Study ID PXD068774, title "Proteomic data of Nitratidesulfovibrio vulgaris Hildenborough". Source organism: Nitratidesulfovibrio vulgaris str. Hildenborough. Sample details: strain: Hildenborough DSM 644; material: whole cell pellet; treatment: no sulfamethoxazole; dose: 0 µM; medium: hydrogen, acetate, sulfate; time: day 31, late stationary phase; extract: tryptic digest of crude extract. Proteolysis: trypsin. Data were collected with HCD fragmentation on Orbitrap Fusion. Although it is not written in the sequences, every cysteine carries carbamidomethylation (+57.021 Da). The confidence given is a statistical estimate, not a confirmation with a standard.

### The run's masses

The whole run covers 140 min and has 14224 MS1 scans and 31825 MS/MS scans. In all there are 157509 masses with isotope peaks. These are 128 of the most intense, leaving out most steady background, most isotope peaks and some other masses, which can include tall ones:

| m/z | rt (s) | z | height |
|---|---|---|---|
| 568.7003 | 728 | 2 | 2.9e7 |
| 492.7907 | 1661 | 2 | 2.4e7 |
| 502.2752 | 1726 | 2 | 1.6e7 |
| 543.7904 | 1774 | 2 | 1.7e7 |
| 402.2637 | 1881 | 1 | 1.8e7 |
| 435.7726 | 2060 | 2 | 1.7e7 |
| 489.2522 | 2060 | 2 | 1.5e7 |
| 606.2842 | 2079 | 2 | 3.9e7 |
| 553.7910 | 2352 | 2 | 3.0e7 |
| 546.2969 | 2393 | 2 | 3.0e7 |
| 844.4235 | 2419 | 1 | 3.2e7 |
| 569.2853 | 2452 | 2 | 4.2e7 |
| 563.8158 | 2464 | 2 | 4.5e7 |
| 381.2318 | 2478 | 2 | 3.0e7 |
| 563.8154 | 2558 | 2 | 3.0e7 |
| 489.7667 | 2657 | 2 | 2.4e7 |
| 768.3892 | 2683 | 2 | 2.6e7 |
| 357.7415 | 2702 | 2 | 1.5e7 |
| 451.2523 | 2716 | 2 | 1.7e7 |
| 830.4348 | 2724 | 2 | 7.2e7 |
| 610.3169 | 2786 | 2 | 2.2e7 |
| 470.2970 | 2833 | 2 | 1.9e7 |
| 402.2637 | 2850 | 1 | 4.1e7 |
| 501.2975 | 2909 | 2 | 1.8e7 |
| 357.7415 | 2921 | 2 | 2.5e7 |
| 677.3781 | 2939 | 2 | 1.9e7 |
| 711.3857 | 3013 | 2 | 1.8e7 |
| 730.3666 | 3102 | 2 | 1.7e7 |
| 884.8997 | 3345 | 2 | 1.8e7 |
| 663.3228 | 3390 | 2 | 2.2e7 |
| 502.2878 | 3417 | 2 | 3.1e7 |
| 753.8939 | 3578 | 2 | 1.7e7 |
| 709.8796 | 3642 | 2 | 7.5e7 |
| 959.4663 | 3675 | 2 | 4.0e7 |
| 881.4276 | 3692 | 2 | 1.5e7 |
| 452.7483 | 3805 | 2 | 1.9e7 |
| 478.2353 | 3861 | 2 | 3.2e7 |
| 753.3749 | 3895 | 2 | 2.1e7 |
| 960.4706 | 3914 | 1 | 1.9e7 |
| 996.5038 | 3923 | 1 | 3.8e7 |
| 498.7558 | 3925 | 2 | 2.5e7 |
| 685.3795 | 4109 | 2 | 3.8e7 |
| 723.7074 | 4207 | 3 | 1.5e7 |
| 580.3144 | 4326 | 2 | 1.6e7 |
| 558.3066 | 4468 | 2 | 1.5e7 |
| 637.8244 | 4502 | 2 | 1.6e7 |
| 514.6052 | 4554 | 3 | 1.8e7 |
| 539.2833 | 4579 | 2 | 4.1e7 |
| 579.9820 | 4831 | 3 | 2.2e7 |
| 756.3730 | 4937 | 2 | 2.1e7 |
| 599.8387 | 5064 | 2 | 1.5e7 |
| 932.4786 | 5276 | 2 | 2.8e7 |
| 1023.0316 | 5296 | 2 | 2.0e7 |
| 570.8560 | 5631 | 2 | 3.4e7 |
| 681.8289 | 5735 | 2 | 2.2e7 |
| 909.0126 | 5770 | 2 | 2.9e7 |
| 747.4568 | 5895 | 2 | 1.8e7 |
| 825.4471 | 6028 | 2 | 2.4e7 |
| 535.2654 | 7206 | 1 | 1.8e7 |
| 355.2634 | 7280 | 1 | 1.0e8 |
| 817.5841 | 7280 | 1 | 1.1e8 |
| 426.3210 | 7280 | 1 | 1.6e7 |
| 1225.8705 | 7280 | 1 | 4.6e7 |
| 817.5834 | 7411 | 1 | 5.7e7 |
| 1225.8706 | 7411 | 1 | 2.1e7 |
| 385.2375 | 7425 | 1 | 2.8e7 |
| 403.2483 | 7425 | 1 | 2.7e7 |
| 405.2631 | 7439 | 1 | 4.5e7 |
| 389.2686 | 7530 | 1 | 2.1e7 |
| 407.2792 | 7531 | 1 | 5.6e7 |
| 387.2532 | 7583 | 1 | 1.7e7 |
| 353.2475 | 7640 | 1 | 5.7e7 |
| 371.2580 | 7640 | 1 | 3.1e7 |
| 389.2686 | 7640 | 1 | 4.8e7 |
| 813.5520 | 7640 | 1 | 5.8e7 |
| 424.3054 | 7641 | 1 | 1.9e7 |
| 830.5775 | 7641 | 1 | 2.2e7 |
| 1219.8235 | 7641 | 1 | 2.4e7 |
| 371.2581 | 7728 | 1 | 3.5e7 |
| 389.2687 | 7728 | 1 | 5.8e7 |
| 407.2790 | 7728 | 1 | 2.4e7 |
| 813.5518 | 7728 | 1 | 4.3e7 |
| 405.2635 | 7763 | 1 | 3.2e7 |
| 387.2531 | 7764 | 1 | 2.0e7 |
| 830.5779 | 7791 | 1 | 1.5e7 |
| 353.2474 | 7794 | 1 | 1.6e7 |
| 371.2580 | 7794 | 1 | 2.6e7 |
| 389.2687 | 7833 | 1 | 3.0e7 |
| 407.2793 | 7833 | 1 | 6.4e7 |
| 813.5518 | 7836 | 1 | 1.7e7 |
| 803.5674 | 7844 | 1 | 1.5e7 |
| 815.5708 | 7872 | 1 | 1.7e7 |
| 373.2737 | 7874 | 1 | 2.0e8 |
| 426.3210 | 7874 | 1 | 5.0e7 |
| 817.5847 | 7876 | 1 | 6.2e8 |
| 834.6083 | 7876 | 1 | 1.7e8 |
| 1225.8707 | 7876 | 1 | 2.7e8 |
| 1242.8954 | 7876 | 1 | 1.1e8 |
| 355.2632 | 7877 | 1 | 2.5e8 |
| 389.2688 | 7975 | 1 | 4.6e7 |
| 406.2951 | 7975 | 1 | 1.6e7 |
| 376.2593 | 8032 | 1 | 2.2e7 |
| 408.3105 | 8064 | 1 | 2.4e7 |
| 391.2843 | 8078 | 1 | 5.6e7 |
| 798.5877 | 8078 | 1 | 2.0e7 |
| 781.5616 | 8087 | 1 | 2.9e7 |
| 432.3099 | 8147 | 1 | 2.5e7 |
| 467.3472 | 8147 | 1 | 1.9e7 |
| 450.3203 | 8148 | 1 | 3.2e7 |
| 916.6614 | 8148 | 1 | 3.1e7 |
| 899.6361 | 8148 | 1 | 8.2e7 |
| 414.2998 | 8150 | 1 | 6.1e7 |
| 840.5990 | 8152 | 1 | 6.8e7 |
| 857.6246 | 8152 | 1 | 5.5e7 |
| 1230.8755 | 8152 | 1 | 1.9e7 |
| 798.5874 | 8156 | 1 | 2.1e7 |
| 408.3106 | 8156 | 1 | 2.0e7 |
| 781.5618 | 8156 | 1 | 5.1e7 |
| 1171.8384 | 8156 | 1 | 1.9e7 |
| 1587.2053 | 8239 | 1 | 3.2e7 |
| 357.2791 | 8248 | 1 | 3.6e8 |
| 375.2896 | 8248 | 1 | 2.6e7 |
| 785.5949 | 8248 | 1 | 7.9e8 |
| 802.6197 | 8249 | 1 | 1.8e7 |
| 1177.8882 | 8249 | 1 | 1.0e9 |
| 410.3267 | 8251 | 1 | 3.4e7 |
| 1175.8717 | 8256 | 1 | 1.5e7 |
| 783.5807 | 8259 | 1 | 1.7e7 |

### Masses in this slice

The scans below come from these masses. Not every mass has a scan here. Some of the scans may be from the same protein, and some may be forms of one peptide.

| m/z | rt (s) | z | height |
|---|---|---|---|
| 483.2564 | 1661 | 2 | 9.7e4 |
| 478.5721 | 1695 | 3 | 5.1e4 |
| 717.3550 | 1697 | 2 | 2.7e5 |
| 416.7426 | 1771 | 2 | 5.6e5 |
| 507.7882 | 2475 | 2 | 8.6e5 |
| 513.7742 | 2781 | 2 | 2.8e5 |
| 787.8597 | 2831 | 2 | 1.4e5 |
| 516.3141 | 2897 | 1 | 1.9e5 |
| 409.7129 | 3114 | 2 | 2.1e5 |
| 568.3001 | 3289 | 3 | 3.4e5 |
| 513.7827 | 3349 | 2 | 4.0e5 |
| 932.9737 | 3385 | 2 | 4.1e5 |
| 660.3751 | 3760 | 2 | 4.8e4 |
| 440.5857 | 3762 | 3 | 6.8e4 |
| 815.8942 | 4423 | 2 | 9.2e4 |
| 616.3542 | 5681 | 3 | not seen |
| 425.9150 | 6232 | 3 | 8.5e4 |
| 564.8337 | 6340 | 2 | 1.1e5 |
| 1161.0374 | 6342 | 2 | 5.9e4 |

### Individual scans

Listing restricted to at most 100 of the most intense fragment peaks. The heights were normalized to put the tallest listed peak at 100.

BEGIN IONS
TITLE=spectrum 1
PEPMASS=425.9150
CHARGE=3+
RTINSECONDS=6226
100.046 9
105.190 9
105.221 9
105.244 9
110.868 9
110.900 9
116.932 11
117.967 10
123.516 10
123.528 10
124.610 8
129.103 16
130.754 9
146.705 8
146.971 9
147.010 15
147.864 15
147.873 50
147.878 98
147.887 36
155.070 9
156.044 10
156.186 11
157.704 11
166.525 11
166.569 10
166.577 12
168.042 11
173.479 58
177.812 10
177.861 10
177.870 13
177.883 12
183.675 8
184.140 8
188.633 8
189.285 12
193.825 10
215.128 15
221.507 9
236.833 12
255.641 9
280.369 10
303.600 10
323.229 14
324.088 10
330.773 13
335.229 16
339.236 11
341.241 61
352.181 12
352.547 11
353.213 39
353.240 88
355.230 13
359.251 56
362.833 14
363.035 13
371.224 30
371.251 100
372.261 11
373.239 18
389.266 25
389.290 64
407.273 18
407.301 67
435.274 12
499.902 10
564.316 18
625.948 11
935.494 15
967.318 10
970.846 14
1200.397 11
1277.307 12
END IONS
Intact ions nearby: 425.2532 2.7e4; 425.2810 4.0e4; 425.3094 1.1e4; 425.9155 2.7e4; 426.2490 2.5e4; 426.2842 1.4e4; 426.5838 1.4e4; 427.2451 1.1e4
Assignments:
- 564.316: y4
- 935.494: y7
- 435.274: y3
ID: LVKEEIELFR, probability 90%
Protein: Negative regulator of flagellin synthesis (flgM, Q72EP6)

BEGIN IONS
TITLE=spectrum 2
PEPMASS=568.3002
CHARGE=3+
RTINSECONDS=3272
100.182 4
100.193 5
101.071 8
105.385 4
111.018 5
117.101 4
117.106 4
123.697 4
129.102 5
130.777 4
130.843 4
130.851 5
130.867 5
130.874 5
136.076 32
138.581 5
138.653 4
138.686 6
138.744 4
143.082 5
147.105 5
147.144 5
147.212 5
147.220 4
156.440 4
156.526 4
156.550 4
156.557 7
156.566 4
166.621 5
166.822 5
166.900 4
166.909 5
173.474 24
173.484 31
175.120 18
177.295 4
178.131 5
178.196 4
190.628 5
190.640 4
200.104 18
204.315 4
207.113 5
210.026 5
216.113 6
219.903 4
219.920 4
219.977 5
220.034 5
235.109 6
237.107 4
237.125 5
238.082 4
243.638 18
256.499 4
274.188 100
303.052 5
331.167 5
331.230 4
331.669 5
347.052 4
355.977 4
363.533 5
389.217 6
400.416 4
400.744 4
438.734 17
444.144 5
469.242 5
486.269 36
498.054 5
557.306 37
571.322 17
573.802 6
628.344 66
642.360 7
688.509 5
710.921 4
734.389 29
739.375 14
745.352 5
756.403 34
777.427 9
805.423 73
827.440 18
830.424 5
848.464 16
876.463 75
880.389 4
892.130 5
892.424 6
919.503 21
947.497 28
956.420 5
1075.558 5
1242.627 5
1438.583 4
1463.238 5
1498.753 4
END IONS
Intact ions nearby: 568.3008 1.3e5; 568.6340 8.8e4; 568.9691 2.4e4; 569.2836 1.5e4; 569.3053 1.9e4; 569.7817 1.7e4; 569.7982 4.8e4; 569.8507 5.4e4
Assignments:
- 274.188: y2
- 876.463: b8
- 805.423: b7
- 628.344: y6
- 557.306: y5
- 486.269: y4
- 756.403: y7
- 136.076: immonium Y
- 734.389: b6
- 947.497: b9
- 919.503: a9
- 200.104: AQ internal
- 175.120: y1
- 243.638: y4++
- 827.440: y8
- 438.734: b8++
- 571.322: b5
- 848.464: a8
- 739.375: y7-NH3
- 777.427: a7
- 101.071: immonium Q
- 389.217: y3
- 235.109: AY internal
- 573.802: b11++
- 143.082: AA internal
- 1075.558: b10
- 207.113: AY-CO internal
- 469.242: y4-NH3
ID: LRTEAYAAAQAAPDVR, probability 99%
Protein: Negative regulator of flagellin synthesis (flgM, Q72EP6)

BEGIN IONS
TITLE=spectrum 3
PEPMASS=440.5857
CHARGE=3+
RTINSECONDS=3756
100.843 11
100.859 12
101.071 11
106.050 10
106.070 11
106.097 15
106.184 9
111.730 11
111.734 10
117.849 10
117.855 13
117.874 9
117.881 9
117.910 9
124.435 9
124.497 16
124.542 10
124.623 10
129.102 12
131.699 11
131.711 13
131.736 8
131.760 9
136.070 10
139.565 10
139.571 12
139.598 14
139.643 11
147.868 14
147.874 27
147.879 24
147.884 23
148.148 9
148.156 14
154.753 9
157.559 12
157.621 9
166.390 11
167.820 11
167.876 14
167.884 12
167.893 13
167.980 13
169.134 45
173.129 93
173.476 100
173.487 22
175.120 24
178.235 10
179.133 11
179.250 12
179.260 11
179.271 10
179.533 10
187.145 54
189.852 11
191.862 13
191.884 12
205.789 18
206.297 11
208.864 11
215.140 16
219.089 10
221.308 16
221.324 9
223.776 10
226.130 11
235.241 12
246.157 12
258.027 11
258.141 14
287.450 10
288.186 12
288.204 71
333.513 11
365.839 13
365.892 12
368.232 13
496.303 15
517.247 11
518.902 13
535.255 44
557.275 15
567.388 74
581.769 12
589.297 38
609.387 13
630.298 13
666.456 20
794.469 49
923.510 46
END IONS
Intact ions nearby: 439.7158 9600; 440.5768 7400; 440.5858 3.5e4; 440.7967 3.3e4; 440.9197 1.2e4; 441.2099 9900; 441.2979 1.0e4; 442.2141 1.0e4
Assignments:
- 173.129: a2
- 794.469: y7
- 923.510: y8
- 175.120: y1
- 496.303: y4
- 609.387: y5
- 246.157: y2
ID: TVPVENALHIAR, probability 99%
Protein: Serine aminopeptidase S33 domain-containing protein (DVU_1824, Q72B15)

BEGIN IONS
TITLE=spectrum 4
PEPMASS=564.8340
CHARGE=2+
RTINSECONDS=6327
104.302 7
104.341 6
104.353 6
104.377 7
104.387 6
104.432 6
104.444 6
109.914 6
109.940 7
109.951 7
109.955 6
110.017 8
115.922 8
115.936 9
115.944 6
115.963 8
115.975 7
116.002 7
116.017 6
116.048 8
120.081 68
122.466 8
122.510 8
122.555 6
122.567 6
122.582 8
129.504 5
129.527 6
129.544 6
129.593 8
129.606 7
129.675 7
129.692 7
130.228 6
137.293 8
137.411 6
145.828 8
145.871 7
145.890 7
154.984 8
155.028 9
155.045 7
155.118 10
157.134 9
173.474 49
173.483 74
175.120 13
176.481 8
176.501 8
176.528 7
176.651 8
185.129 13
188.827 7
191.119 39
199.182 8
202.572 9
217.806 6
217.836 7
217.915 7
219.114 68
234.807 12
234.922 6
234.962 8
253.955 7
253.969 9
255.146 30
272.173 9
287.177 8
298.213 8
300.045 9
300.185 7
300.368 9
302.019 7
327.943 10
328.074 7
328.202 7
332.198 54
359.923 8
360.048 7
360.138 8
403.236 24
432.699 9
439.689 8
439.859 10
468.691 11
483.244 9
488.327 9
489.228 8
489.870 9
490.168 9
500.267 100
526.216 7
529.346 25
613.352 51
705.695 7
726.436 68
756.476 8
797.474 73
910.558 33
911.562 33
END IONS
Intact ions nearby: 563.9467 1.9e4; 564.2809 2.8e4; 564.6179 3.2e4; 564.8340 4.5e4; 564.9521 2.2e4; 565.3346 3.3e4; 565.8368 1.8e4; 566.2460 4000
Assignments:
- 500.267: y4
- 797.474: y7
- 120.081: immonium F
- 219.114: b2
- 726.436: y6
- 332.198: b3
- 613.352: y5
- 191.119: a2
- 911.562: y8 isotope
- 910.558: y8
- 255.146: y2-NH3
- 403.236: b4
- 175.120: y1
- 185.129: AL internal
- 272.173: y2
- 483.244: y4-NH3
- 157.134: AL-CO internal
- 298.213: LAL internal
ID: FALALLPMPR, probability 99%
Protein: Membrane protein, putative (DVU_0128, Q72FT5)

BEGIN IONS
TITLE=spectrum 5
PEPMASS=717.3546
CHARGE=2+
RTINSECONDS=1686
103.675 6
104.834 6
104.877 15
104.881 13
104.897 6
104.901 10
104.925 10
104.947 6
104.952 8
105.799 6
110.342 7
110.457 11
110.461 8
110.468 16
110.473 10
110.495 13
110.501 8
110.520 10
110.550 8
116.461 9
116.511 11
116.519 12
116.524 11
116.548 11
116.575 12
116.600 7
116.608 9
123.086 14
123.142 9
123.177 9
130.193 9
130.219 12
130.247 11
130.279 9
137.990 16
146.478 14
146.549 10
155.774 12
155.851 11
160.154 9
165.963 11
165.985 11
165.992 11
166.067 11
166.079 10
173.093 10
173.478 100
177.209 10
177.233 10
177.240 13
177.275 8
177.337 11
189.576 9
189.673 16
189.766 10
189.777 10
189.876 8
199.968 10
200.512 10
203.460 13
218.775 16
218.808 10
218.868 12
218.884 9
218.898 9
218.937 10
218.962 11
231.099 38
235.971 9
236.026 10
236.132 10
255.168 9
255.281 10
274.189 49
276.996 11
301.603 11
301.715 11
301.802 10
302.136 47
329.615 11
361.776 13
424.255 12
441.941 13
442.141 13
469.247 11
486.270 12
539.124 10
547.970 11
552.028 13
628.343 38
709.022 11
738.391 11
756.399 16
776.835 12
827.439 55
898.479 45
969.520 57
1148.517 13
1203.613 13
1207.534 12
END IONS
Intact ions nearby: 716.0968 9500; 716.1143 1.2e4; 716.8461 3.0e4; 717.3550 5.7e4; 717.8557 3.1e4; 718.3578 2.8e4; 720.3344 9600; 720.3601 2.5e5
Relative to scan 2, this peptide measures about 269.18 Da lighter. Recurring here: scan 2's y2, y4, y6, y7 and y8. Shifted by that mass: scan 2's b5 to 302.136 (b3 here).
Assignments:
- 969.520: y10
- 827.439: y8
- 274.189: y2
- 302.136: b3
- 898.479: y9
- 628.343: y6
- 231.099: b2
- 756.399: y7
- 1203.613: y12
- 486.270: y4
- 738.391: y7-H2O
- 469.247: y4-NH3
ID: TEAYAAAQAAPDVR, probability 99%
Protein: Negative regulator of flagellin synthesis (flgM, Q72EP6)

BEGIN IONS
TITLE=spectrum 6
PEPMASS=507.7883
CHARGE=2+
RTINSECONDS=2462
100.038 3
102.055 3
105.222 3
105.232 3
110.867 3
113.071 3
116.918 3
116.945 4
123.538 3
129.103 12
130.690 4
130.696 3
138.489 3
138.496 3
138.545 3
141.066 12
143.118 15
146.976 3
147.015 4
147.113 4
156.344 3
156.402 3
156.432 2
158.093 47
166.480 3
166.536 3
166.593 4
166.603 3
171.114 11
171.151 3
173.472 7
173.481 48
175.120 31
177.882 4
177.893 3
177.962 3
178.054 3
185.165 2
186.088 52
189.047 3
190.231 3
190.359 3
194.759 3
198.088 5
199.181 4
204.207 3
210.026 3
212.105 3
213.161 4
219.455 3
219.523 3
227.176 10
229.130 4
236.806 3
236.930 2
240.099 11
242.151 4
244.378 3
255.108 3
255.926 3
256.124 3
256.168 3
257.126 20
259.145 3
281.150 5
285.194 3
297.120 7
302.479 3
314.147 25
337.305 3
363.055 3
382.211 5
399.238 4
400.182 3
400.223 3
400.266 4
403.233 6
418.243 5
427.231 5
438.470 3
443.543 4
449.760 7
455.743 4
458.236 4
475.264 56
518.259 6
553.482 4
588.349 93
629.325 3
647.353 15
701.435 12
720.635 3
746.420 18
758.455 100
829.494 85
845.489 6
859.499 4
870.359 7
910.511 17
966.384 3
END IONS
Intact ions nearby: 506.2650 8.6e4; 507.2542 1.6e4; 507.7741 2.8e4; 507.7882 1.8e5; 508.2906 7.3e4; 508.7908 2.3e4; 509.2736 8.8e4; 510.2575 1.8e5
Assignments:
- 758.455: y8
- 588.349: y6
- 829.494: y9
- 475.264: y5
- 186.088: b2
- 158.093: a2
- 175.120: y1
- 314.147: b4
- 257.126: b3
- 143.118: GI-CO internal
- 701.435: y7
- 171.114: GI internal
- 240.099: b3-NH3
- 227.176: IL internal
- 297.120: b4-NH3
- 427.231: b5
- 418.243: y4
- 199.181: IL-CO internal
- 399.238: a5
- 242.151: AGI internal
- 229.130: a3
- 458.236: y5-NH3
ID: NAAGILGTAAR, probability 99%
Protein: Membrane protein, putative (DVU_0128, Q72FT5)

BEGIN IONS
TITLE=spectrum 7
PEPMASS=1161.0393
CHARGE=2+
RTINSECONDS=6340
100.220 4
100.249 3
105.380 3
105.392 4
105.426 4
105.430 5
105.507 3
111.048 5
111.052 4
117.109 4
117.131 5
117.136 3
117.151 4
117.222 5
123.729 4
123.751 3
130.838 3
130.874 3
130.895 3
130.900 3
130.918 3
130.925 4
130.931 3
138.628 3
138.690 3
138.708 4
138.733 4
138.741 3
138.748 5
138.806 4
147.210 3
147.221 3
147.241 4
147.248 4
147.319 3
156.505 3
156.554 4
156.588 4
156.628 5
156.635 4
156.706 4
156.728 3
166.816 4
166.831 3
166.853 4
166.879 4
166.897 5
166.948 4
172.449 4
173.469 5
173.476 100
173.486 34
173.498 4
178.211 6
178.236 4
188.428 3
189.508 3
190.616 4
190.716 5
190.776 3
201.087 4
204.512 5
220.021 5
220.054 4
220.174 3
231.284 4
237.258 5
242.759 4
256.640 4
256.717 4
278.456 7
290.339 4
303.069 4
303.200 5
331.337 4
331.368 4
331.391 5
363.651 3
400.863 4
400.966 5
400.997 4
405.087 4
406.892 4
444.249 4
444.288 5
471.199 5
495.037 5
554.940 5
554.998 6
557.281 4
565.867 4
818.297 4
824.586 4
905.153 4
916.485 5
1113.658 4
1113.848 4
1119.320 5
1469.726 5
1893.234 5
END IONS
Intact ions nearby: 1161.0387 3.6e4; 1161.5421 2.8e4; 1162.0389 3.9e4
Assignments:
- 1469.726: y13
- 916.485: y8
ID: ESNWFTSPEAQQLVDDIDAR, probability 60%
Protein: Membrane protein, putative (DVU_0128, Q72FT5), if the peptide is right

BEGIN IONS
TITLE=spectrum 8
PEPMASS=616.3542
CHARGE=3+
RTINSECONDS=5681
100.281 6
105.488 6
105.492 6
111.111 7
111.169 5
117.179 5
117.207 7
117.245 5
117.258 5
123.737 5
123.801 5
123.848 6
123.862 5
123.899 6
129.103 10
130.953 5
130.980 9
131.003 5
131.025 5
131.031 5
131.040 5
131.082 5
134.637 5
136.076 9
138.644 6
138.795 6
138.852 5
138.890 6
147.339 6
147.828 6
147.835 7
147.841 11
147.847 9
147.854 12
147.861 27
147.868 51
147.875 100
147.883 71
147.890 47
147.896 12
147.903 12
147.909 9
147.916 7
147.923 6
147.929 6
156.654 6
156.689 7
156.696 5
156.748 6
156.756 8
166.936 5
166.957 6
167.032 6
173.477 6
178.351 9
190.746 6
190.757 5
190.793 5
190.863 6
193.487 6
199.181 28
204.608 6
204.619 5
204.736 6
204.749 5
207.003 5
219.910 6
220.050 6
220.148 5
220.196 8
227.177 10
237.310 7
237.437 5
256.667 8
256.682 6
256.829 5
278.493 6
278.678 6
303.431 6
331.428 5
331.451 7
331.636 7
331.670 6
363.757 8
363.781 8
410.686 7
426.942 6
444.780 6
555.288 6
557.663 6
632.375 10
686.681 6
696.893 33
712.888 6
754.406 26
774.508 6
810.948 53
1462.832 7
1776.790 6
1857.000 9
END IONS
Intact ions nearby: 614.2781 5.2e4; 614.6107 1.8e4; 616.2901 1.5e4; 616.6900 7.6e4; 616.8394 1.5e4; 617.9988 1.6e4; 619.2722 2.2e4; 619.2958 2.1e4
Assignments:
- 810.948: y15++
- 696.893: y13++
- 199.181: a2
- 754.406: y14++
- 632.375: y12++
- 227.177: b2
ID: LLLDEGVRPVNAQGLPR, probability 90%
Protein: C_GCAxxG_C_C family protein (DVU_2753, Q727V1)

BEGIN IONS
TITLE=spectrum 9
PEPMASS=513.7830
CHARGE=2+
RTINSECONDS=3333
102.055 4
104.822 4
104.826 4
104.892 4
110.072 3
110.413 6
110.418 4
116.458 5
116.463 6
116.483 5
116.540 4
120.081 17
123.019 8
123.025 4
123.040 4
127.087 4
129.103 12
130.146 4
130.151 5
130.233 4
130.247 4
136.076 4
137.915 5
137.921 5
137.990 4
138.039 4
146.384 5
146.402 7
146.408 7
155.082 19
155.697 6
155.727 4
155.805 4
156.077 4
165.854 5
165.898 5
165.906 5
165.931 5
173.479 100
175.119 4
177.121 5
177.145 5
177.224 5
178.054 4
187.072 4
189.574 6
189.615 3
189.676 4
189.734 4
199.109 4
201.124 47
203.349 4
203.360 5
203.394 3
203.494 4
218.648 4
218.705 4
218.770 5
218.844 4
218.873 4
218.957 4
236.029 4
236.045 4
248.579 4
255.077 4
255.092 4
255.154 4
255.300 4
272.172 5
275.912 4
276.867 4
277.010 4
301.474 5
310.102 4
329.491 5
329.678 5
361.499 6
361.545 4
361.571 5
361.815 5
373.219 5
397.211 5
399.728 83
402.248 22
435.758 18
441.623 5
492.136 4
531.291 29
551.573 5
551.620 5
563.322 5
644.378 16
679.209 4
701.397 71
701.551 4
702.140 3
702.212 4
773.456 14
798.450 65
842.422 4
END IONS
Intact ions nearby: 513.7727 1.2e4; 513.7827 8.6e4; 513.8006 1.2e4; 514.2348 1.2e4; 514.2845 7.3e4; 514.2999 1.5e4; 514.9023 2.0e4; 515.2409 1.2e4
Assignments:
- 399.728: y8++
- 701.397: y7
- 798.450: y8
- 201.124: a2
- 531.291: y5
- 402.248: y4
- 644.378: y6
- 397.211: PGLE internal
- 175.119: y1
- 102.055: immonium E
ID: DLPGLEGGLR, probability 99%
Protein: Membrane protein, putative (DVU_0128, Q72FT5)

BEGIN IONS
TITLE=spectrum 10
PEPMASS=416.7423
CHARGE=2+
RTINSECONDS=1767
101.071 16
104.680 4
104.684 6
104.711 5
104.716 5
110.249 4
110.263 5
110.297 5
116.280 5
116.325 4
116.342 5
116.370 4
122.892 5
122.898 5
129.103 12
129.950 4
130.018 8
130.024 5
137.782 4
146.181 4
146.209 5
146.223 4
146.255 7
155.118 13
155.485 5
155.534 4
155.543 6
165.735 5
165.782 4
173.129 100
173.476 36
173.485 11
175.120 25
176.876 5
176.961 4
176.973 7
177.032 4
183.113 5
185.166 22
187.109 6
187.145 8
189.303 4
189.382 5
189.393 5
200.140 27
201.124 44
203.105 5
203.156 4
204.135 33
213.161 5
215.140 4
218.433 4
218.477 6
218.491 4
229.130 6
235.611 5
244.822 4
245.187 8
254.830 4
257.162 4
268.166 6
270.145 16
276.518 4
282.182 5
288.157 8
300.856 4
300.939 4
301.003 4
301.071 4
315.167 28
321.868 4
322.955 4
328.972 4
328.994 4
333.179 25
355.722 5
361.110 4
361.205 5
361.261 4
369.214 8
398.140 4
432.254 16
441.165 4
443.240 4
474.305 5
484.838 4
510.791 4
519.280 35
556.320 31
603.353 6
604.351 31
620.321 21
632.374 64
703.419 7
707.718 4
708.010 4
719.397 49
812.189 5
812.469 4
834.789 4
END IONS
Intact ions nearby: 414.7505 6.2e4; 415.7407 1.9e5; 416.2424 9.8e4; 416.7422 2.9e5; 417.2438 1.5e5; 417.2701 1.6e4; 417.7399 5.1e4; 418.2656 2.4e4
Assignments:
- 173.129: a2
- 719.397: y7
- 201.124: b2
- 519.280: y5
- 204.135: y2
- 315.167: y3-H2O
- 333.179: y3
- 270.145: SLS-H2O internal
- 129.103: y1-H2O
- 288.157: SLS internal
- 187.109: y2-NH3
- 183.113: b2-H2O
ID: ISLSVEGK, probability 99%
Protein: Negative regulator of flagellin synthesis (flgM, Q72EP6)

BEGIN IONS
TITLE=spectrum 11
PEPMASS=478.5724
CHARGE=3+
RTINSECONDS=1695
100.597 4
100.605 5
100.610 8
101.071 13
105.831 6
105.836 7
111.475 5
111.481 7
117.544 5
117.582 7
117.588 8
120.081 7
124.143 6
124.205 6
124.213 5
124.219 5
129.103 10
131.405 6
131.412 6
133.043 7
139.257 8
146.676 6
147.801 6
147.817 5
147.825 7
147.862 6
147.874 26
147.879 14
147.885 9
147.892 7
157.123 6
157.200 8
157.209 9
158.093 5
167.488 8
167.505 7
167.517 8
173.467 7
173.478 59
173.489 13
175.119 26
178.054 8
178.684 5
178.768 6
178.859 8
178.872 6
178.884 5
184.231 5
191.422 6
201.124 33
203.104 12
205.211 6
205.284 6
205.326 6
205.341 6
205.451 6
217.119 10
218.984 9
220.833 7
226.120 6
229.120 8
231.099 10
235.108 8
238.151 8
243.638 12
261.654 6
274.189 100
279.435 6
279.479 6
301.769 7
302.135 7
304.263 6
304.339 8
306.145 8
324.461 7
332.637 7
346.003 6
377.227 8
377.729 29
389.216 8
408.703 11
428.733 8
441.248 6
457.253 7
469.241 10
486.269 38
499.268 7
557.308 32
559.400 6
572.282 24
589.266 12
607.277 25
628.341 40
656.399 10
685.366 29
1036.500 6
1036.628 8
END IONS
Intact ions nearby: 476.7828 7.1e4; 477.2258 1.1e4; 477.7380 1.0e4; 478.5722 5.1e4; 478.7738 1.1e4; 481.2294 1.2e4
The same neutral mass as scan 5, in a different charge state and at about the same time. The peaks in common include scan 5's b2, b3, y2, y4 and y6.
Assignments:
- 274.189: y2
- 628.341: y6
- 486.269: y4
- 557.308: y5
- 175.119: y1
- 607.277: b6
- 101.071: immonium Q
- 589.266: b6-H2O
- 243.638: y4++
- 203.104: a2
- 469.241: y4-NH3
- 231.099: b2
- 389.216: y3
- 306.145: AYA internal
- 302.135: b3
- 158.093: y1-NH3
ID: TEAYAAAQAAPDVR, probability 99%
Protein: Negative regulator of flagellin synthesis (flgM, Q72EP6)

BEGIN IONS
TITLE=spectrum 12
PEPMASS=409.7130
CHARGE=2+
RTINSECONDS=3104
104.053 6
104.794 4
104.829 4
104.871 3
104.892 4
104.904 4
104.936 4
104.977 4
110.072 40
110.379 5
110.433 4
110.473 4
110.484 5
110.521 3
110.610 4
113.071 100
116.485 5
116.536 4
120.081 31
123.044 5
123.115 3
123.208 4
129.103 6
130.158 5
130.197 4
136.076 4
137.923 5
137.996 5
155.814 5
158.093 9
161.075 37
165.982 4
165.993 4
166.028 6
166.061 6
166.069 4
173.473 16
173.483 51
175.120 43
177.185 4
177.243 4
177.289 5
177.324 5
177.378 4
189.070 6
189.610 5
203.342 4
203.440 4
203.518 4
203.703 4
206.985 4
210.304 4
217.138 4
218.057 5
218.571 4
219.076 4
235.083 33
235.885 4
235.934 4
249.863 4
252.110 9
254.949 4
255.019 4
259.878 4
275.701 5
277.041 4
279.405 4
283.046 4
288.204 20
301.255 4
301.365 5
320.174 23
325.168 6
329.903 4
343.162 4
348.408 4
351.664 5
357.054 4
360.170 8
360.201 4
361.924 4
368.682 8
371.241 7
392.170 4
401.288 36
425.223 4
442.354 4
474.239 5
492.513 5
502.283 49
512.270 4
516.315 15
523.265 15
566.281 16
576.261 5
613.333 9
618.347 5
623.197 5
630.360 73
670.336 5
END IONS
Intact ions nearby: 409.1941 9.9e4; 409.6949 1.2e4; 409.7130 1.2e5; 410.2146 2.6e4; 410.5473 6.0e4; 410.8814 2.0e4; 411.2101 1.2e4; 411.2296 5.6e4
Assignments:
- 630.360: y5
- 175.120: y1
- 161.075: a2
- 401.288: y3
- 288.204: y2
- 516.315: y4
- 613.333: y5-NH3
- 158.093: y1-NH3
- 104.053: immonium M
- 189.070: b2
- 343.162: NDL internal
ID: GMNDLLR, probability 98%
Protein: Nucleoid-associated protein DVU_3199 (DVU_3199, Q725L4)

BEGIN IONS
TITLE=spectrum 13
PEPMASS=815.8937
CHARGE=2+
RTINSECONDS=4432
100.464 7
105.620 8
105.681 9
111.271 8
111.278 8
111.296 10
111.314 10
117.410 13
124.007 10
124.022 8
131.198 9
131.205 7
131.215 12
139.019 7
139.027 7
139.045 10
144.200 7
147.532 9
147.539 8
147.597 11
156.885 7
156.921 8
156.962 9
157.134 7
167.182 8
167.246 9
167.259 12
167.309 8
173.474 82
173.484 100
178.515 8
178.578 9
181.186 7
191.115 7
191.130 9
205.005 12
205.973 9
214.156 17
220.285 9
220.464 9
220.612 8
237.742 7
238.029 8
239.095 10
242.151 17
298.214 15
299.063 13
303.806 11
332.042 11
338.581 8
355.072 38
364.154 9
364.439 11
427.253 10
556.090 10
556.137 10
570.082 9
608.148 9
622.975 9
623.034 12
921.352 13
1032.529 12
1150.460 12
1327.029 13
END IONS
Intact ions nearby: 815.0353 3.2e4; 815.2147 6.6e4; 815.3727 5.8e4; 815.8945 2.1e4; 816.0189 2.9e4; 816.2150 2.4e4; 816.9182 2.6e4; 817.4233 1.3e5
Assignments:
- 298.214: b3
- 921.352: y7
- 157.134: a2
ID: LALALDLEDEEDER, probability 45%
Protein: Signal recognition particle receptor FtsY (ftsY, Q726P7), if the peptide is right

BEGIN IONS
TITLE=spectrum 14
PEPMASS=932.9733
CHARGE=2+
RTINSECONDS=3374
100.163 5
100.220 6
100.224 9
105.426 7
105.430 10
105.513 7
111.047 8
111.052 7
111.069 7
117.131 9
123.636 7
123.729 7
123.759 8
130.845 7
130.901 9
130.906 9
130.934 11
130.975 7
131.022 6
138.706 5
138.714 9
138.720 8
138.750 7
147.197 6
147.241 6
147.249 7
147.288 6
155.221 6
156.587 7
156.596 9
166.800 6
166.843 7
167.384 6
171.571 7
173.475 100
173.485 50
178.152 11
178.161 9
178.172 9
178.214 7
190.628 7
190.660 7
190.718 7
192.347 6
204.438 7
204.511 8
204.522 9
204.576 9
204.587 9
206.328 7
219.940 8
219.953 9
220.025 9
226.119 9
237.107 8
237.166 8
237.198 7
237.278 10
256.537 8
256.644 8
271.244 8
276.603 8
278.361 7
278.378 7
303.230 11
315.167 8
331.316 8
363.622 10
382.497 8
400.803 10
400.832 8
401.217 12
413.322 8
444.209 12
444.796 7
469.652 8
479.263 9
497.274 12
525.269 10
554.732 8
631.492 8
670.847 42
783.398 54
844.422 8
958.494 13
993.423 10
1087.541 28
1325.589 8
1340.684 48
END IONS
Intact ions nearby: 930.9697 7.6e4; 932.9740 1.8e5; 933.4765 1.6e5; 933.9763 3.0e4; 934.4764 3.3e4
Assignments:
- 783.398: y17++
- 1340.684: y14
- 670.847: y14++
- 1087.541: y11
- 401.217: y3
- 497.274: a6
- 525.269: b6
- 479.263: PGAPGV internal
- 226.119: PGA internal
- 315.167: VSGA internal
- 844.422: y8
ID: EGLPGAPGVSGVSGAVEPRE, probability 90%
Protein: Membrane protein, putative (DVU_0128, Q72FT5)

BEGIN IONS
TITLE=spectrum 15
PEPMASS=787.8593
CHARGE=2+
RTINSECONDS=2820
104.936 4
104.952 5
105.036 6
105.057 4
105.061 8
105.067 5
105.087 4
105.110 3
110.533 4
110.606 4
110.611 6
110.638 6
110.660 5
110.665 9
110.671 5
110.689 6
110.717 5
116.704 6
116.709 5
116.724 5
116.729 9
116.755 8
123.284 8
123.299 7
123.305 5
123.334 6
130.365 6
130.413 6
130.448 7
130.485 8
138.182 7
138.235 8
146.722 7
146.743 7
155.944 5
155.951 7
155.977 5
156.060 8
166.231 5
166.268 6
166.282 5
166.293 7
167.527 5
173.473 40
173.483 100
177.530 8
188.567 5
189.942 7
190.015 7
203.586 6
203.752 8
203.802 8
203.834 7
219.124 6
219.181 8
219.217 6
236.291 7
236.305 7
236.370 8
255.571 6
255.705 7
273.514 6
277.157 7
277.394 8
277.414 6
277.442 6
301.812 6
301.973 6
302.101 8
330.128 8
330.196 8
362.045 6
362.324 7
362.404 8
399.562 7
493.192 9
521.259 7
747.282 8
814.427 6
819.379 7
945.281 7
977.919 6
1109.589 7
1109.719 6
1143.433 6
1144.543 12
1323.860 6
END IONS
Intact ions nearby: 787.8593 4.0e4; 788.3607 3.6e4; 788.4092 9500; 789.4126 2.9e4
Assignments:
- 1144.543: y10
- 330.128: b3
- 819.379: y7
ID: DVDTPDLCDAVAQR, probability 60%
Protein: C_GCAxxG_C_C family protein (DVU_2753, Q727V1), if the peptide is right

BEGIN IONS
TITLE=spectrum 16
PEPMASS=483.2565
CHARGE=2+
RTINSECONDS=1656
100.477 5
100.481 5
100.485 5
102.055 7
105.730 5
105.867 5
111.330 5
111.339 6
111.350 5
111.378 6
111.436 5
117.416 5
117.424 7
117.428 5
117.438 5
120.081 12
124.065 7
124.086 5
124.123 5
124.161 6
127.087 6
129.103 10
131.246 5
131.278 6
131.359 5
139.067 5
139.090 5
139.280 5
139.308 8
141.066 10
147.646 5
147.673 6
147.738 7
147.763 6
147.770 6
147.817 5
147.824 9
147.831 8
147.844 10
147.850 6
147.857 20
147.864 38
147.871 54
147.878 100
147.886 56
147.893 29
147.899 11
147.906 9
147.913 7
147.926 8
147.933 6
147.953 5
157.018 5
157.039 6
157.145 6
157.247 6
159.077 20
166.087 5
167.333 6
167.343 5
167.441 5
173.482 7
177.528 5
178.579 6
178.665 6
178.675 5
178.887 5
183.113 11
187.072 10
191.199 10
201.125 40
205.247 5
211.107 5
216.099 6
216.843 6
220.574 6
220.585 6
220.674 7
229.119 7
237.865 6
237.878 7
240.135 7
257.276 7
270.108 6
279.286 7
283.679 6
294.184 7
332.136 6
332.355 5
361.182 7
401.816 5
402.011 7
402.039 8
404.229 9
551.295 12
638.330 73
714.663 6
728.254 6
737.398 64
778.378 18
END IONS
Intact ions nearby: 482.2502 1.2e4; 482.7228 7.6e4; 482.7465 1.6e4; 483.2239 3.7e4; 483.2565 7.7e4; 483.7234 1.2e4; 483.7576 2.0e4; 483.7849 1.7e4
Assignments:
- 638.330: y5
- 737.398: y6
- 201.125: a2
- 120.081: immonium F
- 551.295: y4
- 404.229: y3
- 229.119: b2
- 102.055: a1
- 211.107: b2-H2O
ID: EVVSFTQR, probability 95%
Protein: Serine aminopeptidase S33 domain-containing protein (DVU_1824, Q72B15)

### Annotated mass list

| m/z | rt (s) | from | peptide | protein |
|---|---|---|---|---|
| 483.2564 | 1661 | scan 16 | EVVSFTQR | Serine aminopeptidase S33 domain-containing protein (Q72B15) |
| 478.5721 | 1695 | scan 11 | TEAYAAAQAAPDVR | flgM |
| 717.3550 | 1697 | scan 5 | TEAYAAAQAAPDVR | flgM |
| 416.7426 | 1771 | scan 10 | ISLSVEGK | flgM |
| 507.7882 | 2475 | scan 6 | NAAGILGTAAR | Membrane protein, putative (Q72FT5) |
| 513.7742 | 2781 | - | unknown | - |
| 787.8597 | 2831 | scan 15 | DVDTPDLCDAVAQR (uncertain) | C_GCAxxG_C_C family protein (Q727V1), if the peptide is right |
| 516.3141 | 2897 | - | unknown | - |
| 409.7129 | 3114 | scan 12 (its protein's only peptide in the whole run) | GMNDLLR | Nucleoid-associated protein DVU_3199 (Q725L4) (rests on one peptide) |
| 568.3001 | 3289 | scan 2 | LRTEAYAAAQAAPDVR | flgM |
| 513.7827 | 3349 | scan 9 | DLPGLEGGLR | Membrane protein, putative (Q72FT5) |
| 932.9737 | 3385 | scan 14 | EGLPGAPGVSGVSGAVEPRE | Membrane protein, putative (Q72FT5) |
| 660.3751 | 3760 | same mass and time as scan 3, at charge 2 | TVPVENALHIAR | Serine aminopeptidase S33 domain-containing protein (Q72B15) |
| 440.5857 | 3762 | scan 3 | TVPVENALHIAR | Serine aminopeptidase S33 domain-containing protein (Q72B15) |
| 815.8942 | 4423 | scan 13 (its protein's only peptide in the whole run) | LALALDLEDEEDER (only a guess) | ftsY, if the peptide is right (rests on one peptide) |
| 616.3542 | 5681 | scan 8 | LLLDEGVRPVNAQGLPR | C_GCAxxG_C_C family protein (Q727V1) |
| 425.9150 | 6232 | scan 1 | LVKEEIELFR | flgM |
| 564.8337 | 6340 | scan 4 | FALALLPMPR | Membrane protein, putative (Q72FT5) |
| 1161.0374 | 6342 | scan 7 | ESNWFTSPEAQQLVDDIDAR (uncertain) | Membrane protein, putative (Q72FT5), if the peptide is right |

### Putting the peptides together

- Scans 1, 2, 5, 10 and 11: 4 peptides of Negative regulator of flagellin synthesis (flgM, Q72EP6). These scans cover residues 44-67 and 94-103 of its 104 residues.
- Scans 3 and 16: 2 peptides of Serine aminopeptidase S33 domain-containing protein (DVU_1824, Q72B15). These scans cover residues 191-202 and 239-246 of its 254 residues.
- Scans 4, 6, 9 and 14: 4 peptides of Membrane protein, putative (DVU_0128, Q72FT5). These scans cover residues 112-121, 126-136, 176-185 and 333-352 of its 352 residues. Scan 7 may belong here too.